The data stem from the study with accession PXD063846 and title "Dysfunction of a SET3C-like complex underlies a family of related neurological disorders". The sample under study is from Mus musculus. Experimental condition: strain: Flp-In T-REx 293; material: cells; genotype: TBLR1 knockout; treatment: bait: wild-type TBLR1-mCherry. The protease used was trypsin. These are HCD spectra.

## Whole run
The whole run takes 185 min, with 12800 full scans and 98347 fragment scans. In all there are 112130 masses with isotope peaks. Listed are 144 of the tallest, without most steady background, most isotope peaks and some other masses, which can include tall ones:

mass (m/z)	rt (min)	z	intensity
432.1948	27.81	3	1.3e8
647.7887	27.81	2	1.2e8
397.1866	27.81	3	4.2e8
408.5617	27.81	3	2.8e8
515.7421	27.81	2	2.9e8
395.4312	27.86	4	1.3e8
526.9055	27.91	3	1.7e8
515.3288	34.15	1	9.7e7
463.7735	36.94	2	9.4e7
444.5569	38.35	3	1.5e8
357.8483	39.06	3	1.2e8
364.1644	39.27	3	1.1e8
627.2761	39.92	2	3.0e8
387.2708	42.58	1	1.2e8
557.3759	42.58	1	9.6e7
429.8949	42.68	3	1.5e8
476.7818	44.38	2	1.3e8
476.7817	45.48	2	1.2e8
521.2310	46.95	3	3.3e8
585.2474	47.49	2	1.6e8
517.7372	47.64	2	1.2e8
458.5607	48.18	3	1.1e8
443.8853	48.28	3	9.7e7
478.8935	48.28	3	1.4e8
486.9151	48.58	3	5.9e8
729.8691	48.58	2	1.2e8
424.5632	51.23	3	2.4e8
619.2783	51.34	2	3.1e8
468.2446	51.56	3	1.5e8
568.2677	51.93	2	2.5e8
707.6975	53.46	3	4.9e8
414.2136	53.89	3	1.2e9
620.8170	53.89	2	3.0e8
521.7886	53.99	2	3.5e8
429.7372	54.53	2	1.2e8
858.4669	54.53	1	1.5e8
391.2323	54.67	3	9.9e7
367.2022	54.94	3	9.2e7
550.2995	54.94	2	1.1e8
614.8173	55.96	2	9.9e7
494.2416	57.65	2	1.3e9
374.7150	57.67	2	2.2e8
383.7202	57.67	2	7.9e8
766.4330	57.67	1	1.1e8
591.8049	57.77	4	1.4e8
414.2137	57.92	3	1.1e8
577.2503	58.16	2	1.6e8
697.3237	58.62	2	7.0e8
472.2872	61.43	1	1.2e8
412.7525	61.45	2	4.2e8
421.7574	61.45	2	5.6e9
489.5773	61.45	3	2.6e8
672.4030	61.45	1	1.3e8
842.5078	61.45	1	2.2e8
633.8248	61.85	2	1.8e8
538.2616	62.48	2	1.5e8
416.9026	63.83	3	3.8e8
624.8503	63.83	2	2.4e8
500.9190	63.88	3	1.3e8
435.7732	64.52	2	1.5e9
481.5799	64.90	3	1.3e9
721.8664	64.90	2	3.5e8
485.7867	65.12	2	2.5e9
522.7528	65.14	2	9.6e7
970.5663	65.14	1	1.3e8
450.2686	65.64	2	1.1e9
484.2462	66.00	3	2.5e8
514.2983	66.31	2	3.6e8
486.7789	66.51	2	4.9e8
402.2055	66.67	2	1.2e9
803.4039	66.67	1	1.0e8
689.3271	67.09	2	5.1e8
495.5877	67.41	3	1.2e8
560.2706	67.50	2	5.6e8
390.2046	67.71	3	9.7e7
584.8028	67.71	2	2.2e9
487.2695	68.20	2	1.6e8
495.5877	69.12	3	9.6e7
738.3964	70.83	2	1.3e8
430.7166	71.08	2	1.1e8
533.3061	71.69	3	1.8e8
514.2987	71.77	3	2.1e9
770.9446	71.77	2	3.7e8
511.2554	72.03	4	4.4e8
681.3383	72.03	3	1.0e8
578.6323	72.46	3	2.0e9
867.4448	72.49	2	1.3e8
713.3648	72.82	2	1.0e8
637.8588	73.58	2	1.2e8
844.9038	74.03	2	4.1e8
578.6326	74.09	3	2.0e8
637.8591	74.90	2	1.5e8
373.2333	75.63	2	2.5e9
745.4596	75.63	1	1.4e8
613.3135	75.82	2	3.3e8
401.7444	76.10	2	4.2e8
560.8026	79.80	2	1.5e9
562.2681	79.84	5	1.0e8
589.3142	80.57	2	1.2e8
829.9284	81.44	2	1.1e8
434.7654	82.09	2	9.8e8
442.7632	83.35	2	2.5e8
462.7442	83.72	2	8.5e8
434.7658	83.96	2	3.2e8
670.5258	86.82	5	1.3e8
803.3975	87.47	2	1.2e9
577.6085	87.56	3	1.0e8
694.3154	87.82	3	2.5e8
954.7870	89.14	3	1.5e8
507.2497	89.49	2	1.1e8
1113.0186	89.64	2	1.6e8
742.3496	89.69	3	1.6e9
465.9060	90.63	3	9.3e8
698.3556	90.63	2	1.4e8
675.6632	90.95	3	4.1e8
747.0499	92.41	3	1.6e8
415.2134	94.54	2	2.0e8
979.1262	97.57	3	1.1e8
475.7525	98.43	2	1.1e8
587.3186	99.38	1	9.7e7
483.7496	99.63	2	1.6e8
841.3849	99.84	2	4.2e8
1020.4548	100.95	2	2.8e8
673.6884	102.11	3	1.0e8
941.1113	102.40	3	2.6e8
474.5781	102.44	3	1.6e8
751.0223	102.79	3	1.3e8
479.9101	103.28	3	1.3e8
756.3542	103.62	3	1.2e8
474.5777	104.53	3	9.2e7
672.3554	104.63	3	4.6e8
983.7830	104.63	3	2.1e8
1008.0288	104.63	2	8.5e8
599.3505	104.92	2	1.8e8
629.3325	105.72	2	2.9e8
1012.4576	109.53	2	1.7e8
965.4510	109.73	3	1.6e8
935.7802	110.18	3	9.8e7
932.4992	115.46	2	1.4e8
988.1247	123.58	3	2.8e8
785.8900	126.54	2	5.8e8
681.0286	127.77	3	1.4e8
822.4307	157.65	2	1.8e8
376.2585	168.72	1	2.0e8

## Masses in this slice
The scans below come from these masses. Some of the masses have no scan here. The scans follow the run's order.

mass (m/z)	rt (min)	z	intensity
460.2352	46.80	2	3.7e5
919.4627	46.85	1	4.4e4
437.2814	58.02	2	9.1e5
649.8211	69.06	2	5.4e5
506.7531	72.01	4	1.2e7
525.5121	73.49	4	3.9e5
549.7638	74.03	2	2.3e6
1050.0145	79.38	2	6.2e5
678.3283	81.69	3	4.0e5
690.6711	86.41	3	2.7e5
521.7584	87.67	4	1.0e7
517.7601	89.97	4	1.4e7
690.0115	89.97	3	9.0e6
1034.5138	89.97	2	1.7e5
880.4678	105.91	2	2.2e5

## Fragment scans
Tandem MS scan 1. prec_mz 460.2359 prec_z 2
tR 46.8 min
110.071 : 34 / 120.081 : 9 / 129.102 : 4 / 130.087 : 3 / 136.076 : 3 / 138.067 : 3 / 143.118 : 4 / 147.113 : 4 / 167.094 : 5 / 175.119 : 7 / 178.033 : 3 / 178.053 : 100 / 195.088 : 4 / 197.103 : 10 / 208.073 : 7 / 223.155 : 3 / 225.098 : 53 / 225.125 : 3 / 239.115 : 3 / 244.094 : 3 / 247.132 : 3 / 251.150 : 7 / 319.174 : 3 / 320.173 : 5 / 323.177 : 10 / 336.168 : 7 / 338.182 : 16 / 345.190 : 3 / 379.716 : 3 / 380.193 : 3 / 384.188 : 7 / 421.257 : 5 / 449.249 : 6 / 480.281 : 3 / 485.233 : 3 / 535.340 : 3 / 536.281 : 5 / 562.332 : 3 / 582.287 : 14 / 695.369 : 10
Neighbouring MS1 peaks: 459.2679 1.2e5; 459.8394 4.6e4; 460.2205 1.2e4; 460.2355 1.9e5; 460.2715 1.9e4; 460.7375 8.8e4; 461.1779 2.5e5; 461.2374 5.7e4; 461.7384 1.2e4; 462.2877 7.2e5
Ions assigned: 247.132: y2 | 384.188: y3 | 485.233: y4 | 582.287: y5 | 695.369: y6 | 225.098: b2 | 338.182: b3 | 536.281: b5 | 320.173: b3-H2O | 197.103: a2 | 223.155: internal-HL-CO | 239.115: internal-TH | 251.150: internal-HL | 336.168: internal-PTH | 449.249: internal-HLPT | 110.071: H immonium
Possible peptides:
  SHLPTHLD (prob. 99%)

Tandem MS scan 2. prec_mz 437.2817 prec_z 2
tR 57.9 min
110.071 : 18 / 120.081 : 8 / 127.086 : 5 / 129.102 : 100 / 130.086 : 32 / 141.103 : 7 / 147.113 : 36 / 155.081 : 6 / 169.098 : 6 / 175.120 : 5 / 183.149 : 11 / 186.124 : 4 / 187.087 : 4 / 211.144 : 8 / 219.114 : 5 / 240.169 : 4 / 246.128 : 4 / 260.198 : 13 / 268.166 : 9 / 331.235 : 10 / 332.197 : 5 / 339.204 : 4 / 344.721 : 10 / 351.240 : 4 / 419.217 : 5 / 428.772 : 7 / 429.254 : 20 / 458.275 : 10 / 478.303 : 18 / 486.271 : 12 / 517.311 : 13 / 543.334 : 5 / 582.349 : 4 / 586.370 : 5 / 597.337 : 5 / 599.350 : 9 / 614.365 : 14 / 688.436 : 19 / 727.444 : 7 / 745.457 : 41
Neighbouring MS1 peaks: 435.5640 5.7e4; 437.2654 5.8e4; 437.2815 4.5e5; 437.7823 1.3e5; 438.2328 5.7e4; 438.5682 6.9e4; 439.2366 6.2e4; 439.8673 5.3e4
Ions assigned: 147.113: y1 | 260.198: y2 | 331.235: y3 | 478.303: y4 | 688.436: y6 | 344.721: y6 2+ | 745.457: y7 | 186.124: b2 | 543.334: b5 | 614.365: b6 | 727.444: b7 | 129.102: y1-H2O | 130.086: y1-NH3 | 169.098: b2-NH3 | 597.337: b6-NH3 | 586.370: a6 | 428.772: p-NH3 2+ | 127.086: internal-GP-CO | 155.081: internal-GP | 183.149: internal-PI-CO | 211.144: internal-PI | 219.114: internal-FA | 268.166: internal-GPI | 332.197: internal-IFA | 120.081: F immonium
Possible peptides:
  KGPIFALK (prob. 99%)

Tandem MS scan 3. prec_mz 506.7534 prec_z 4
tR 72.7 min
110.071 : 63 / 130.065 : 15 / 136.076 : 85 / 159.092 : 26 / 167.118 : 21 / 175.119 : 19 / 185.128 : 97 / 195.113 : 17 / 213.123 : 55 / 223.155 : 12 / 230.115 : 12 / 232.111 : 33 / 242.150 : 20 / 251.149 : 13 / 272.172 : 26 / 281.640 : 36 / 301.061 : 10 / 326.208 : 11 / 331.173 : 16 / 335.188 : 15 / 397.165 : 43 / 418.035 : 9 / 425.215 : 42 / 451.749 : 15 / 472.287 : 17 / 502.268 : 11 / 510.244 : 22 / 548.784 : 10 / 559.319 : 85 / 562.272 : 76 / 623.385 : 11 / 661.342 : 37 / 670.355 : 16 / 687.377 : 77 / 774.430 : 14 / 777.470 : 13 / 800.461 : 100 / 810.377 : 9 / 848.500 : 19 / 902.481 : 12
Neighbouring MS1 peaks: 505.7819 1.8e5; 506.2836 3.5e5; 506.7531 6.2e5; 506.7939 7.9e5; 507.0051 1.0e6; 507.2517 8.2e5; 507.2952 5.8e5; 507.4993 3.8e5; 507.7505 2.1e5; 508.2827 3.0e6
Ions assigned: none made
Possible peptides: no confident match

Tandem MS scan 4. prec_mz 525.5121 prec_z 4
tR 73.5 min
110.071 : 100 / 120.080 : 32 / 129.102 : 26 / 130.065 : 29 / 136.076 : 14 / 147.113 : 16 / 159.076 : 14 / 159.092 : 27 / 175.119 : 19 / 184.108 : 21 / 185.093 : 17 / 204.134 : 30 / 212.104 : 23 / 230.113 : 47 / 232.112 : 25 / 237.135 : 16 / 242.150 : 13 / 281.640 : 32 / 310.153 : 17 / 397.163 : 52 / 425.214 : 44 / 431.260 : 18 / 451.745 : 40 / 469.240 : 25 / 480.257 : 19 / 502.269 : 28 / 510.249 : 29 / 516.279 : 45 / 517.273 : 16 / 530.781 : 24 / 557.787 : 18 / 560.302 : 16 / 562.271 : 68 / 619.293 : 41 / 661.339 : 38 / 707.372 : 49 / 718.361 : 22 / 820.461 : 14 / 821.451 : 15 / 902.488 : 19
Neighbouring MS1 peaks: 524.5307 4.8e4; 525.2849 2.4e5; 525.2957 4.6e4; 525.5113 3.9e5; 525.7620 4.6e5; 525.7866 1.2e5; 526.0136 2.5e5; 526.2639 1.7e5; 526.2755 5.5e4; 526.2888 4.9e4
Ions assigned: none made
Possible peptides: none found

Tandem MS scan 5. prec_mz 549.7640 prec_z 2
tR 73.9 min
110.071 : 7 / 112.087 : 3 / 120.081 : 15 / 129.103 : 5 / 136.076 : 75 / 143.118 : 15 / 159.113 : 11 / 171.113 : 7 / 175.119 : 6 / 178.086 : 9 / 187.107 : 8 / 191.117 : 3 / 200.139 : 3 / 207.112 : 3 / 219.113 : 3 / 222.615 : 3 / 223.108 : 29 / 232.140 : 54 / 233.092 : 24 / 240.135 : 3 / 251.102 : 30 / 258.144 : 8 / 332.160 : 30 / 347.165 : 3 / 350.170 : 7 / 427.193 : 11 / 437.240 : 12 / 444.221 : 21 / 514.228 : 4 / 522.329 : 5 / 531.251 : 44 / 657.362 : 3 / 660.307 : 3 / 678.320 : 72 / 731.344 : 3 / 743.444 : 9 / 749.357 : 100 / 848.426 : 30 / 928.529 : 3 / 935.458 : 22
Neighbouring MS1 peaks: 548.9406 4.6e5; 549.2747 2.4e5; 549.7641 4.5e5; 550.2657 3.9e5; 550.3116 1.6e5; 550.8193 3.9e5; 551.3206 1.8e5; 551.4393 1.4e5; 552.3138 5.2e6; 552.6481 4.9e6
Ions assigned: 175.119: y1 | 232.140: y2 | 347.165: y3 | 444.221: y4 | 531.251: y5 | 678.320: y6 | 749.357: y7 | 848.426: y8 | 935.458: y9 | 251.102: b2 | 350.170: b3 | 427.193: y4-NH3 | 514.228: y5-NH3 | 660.307: y6-H2O | 731.344: y7-H2O | 233.092: b2-H2O | 332.160: b3-H2O | 223.108: a2 | 143.118: internal-VA-CO | 159.113: internal-SV-CO | 171.113: internal-VA | 187.107: internal-SV | 191.117: internal-AF-CO | 219.113: internal-AF | 240.135: internal-SVA-H2O | 258.144: internal-SVA | 112.087: R-NH3 immonium | 120.081: F immonium | 136.076: Y immonium
Possible peptides:
  YSVAFSPDGR (prob. 99%)

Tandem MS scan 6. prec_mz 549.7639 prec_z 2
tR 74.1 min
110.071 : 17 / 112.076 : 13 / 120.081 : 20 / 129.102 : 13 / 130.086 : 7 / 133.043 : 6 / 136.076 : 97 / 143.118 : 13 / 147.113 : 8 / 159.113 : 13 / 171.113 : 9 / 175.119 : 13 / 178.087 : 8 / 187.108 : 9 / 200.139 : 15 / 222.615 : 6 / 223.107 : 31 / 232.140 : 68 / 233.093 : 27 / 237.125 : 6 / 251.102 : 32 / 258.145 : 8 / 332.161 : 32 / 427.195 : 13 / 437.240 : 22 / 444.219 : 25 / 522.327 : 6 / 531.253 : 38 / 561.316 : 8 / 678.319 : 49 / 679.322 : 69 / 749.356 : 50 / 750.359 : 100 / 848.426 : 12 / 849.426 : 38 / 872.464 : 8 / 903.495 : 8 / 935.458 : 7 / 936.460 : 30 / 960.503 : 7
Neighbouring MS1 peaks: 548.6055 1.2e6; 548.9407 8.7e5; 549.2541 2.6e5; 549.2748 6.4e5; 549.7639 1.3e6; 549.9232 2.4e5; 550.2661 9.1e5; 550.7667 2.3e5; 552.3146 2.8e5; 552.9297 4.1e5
Same precursor as scan 5 and at about the same time. Shared peaks include scan 5's y1, y2, y4, y5, y6, y7, y8 and y9.
Ions assigned: 175.119: y1 | 232.140: y2 | 444.219: y4 | 531.253: y5 | 678.319: y6 | 749.356: y7 | 848.426: y8 | 935.458: y9 | 251.102: b2 | 427.195: y4-NH3 | 233.093: b2-H2O | 332.161: b3-H2O | 223.107: a2 | 143.118: internal-VA-CO | 159.113: internal-SV-CO | 171.113: internal-VA | 187.108: internal-SV | 258.145: internal-SVA | 120.081: F immonium | 136.076: Y immonium
Possible peptides:
  YSVAFSPDGR (prob. 99%)

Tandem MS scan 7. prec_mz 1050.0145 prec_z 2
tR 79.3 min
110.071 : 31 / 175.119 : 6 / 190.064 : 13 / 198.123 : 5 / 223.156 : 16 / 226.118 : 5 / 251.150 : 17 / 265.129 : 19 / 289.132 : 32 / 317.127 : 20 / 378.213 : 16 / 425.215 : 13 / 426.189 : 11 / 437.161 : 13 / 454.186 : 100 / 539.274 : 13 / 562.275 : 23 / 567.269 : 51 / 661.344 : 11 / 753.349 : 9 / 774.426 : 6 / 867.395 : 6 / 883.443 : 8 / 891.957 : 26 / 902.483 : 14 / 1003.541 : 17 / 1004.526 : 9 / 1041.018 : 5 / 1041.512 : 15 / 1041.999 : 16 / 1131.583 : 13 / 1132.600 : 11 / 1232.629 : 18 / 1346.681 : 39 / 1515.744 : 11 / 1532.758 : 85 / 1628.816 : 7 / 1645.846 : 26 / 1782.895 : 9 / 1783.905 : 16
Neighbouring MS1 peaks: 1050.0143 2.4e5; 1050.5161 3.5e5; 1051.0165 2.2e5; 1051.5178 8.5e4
Ions assigned: 175.119: y1 | 425.215: y3 | 562.275: y4 | 661.344: y5 | 774.426: y6 | 902.483: y8 | 1003.541: y9 | 1131.583: y10 | 1232.629: y11 | 1346.681: y12 | 1532.758: y13 | 1645.846: y14 | 1782.895: y15 | 891.957: y15 2+ | 317.127: b2 | 454.186: b3 | 567.269: b4 | 753.349: b5 | 867.395: b6 | 1515.744: y13-NH3 | 1628.816: y14-NH3 | 883.443: y15-NH3 2+ | 190.064: a1 | 289.132: a2 | 426.189: a3 | 539.274: a4 | 1041.018: p-H2O 2+ | 1041.512: p-NH3 2+ | 223.156: internal-HI-CO | 251.150: internal-HI | 110.071: H immonium | 1783.905: y15 isotope
Possible peptides:
  (+57.02)-C(+57.02)VHIWNTQTGALVHSYR (prob. 75%)
  something else (prob. 25%)

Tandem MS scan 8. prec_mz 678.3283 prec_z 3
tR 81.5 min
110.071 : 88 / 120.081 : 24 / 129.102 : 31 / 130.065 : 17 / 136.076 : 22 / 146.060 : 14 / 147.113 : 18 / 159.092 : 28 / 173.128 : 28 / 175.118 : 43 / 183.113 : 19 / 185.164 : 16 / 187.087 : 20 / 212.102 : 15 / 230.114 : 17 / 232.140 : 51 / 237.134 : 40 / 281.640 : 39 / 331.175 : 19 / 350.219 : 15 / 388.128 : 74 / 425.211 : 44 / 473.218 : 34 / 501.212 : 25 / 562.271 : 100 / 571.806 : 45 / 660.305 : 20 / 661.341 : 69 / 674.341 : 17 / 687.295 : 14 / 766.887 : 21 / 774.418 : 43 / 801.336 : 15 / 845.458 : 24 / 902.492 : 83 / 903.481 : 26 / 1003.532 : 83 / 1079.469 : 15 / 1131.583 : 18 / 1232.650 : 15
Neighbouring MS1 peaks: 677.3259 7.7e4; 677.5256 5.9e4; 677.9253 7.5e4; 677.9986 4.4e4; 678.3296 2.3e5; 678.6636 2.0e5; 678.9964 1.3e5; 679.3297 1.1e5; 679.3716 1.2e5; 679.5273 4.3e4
Ions assigned: 175.118: y1 | 425.211: y3 | 562.271: y4 | 281.640: y4 2+ | 661.341: y5 | 331.175: y5 2+ | 774.418: y6 | 845.458: y7 | 902.492: y8 | 1003.532: y9 | 1131.583: y10 | 1232.650: y11 | 766.887: y13 2+ | 388.128: b3 | 501.212: b4 | 687.295: b5 | 801.336: b6 | 473.218: a4 | 212.102: internal-TQ-H2O | 230.114: internal-TQ | 237.134: internal-VH | 350.219: internal-VHI | 110.071: H immonium | 136.076: Y immonium | 159.092: W immonium
Possible peptides:
  C(+47.98)VHIWNTQTGALVHSYR (prob. 85%)
  something else (prob. 15%)

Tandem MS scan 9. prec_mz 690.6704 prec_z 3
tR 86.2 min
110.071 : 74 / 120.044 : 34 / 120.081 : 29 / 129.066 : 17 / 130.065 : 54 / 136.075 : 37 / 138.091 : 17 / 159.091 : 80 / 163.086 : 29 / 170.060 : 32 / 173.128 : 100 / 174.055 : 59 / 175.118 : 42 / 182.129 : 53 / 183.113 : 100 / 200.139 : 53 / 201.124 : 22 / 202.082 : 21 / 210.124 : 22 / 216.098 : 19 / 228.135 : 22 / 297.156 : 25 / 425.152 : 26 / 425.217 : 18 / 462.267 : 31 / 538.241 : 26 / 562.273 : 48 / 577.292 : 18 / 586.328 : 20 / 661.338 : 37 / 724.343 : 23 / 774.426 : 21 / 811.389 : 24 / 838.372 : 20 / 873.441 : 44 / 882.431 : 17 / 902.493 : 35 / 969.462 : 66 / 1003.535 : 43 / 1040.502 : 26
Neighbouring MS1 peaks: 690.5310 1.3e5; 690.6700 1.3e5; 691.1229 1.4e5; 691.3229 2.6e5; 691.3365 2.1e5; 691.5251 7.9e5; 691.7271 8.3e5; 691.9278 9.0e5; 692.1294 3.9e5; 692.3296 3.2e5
Against scan 8, this peptide measures about 37.03 Da heavier. The peaks in common include that scan's y1, y3, y4, y5, y6, y8 and y9. Moved by the same mass: that scan's b3 to 425.152, b4 to 538.241, b6 to 838.372.
Ions assigned: 175.118: y1 | 425.217: y3 | 562.273: y4 | 661.338: y5 | 774.426: y6 | 902.493: y8 | 1003.535: y9 | 425.152: b3 | 538.241: b4 | 838.372: b6 | 110.071: H immonium | 136.075: Y immonium | 159.091: W immonium
Possible peptides:
  (+27.99)-C(+57.02)VHIWNTQTGALVHSYR (prob. 80%)
  something else (prob. 20%)

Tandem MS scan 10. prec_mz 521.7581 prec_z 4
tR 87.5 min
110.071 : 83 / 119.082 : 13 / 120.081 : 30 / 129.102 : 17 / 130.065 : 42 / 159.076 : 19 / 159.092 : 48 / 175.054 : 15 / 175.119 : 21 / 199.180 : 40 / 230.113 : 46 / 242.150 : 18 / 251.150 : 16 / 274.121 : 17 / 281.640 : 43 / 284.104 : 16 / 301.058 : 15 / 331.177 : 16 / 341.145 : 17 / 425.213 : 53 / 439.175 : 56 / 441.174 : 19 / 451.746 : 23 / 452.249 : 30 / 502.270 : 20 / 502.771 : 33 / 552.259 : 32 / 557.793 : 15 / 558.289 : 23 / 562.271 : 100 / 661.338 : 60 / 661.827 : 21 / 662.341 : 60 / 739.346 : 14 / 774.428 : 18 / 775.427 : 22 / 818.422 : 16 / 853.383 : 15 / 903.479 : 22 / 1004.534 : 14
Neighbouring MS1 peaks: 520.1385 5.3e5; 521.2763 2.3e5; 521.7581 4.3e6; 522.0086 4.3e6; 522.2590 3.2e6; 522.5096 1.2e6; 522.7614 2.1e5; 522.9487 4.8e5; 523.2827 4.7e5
Compared with scan 8, this peptide measures about 51.04 Da heavier. Shared peaks include that scan's y1, y3, y4, y4 2+, y5, y5 2+ and y6. Moved by the same mass: scan 8's b3 to 439.175, b4 to 552.259.
Ions assigned: 175.119: y1 | 425.213: y3 | 562.271: y4 | 281.640: y4 2+ | 661.338: y5 | 331.177: y5 2+ | 774.428: y6 | 451.746: y8 2+ | 502.270: y9 2+ | 439.175: b3 | 552.259: b4 | 284.104: b2-H2O | 175.054: a1 | 274.121: a2 | 159.076: internal-TG | 230.113: internal-TQ | 242.150: internal-GAL | 251.150: internal-HI | 110.071: H immonium | 159.092: W immonium
Possible peptides:
  (+42.01)-C(+57.02)VHIWNTQTGALVHSYR (prob. 85%)
  something else (prob. 15%)

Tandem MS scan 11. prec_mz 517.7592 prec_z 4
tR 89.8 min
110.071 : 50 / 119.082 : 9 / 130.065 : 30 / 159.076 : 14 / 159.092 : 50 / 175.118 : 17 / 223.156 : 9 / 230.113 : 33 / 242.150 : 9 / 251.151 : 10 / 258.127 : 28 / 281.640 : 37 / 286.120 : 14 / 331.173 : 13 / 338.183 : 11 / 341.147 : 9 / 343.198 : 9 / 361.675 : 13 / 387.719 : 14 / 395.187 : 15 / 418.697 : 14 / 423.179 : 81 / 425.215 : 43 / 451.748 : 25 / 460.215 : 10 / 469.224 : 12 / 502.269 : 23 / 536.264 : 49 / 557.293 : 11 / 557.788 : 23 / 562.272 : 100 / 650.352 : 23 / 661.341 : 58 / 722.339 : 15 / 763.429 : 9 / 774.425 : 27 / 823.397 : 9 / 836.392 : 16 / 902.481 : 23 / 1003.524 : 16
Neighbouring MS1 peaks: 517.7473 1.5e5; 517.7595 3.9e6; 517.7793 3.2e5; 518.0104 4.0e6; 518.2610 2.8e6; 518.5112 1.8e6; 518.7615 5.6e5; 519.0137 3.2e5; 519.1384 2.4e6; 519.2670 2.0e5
Compared with scan 10, the neutral mass is about 16.00 Da lighter. Recurring here: that scan's y3, y4, y4 2+, y5, y5 2+, y6, y8 2+ and y9 2+. Moved by the same mass: that scan's b3 to 423.179, b4 to 536.264.
Ions assigned: 175.118: y1 | 338.183: y2 | 425.215: y3 | 562.272: y4 | 281.640: y4 2+ | 661.341: y5 | 331.173: y5 2+ | 774.425: y6 | 387.719: y6 2+ | 902.481: y8 | 451.748: y8 2+ | 1003.524: y9 | 502.269: y9 2+ | 286.120: b2 | 423.179: b3 | 536.264: b4 | 722.339: b5 | 361.675: b5 2+ | 836.392: b6 | 418.697: b6 2+ | 469.224: b7 2+ | 557.293: y10-H2O 2+ | 557.788: y10-NH3 2+ | 460.215: b7-H2O 2+ | 258.127: a2 | 395.187: a3 | 159.076: internal-TG | 223.156: internal-HI-CO | 230.113: internal-TQ | 242.150: internal-GAL | 251.151: internal-HI | 343.198: internal-TGAL | 110.071: H immonium | 159.092: W immonium
Possible peptides:
  (+26.02)-C(+57.02)VHIWNTQTGALVHSYR (prob. 85%)
  something else (prob. 15%)

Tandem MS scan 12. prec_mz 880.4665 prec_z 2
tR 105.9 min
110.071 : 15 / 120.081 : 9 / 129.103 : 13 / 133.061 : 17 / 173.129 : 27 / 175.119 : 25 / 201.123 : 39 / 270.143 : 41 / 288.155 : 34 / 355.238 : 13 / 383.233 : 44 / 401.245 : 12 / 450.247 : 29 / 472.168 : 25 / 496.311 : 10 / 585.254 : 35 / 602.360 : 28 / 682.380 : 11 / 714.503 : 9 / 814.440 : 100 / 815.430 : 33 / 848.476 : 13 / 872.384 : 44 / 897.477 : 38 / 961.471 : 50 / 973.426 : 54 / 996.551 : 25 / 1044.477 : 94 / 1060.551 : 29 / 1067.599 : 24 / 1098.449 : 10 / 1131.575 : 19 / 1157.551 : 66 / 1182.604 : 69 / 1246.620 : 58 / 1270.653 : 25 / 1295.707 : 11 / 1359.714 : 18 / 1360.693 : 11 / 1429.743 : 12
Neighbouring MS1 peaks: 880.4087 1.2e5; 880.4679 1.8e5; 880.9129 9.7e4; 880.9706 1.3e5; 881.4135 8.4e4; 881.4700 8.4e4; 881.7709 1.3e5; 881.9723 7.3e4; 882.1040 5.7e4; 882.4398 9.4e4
Ions assigned: 175.119: y1 | 602.360: y5 | 814.440: y7 | 961.471: y8 | 1060.551: y9 | 1131.575: y10 | 1246.620: y11 | 1359.714: y12 | 201.123: b2 | 288.155: b3 | 401.245: b4 | 897.477: y8-CH4SO | 996.551: y9-CH4SO | 1182.604: y11-CH4SO | 270.143: b3-H2O | 383.233: b4-H2O | 496.311: b5-H2O | 682.380: b7-H2O | 173.129: a2
Possible peptides:
  SLSLIDAVM(+15.99)PDVVQTR (prob. 99%)

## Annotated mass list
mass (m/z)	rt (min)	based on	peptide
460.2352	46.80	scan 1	SHLPTHLD
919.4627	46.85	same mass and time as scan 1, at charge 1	SHLPTHLD
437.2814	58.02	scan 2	KGPIFALK
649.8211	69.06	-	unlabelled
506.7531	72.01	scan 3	unlabelled
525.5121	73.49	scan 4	unlabelled
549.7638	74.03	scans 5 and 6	YSVAFSPDGR
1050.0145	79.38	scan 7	(+57.02)-C(+57.02)VHIWNTQTGALVHSYR (uncertain)
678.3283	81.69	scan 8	C(+47.98)VHIWNTQTGALVHSYR
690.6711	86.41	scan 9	(+27.99)-C(+57.02)VHIWNTQTGALVHSYR (uncertain)
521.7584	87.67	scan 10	(+42.01)-C(+57.02)VHIWNTQTGALVHSYR
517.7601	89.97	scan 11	(+26.02)-C(+57.02)VHIWNTQTGALVHSYR
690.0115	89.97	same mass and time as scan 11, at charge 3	(+26.02)-C(+57.02)VHIWNTQTGALVHSYR
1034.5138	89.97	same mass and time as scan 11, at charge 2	(+26.02)-C(+57.02)VHIWNTQTGALVHSYR
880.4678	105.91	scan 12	SLSLIDAVM(+15.99)PDVVQTR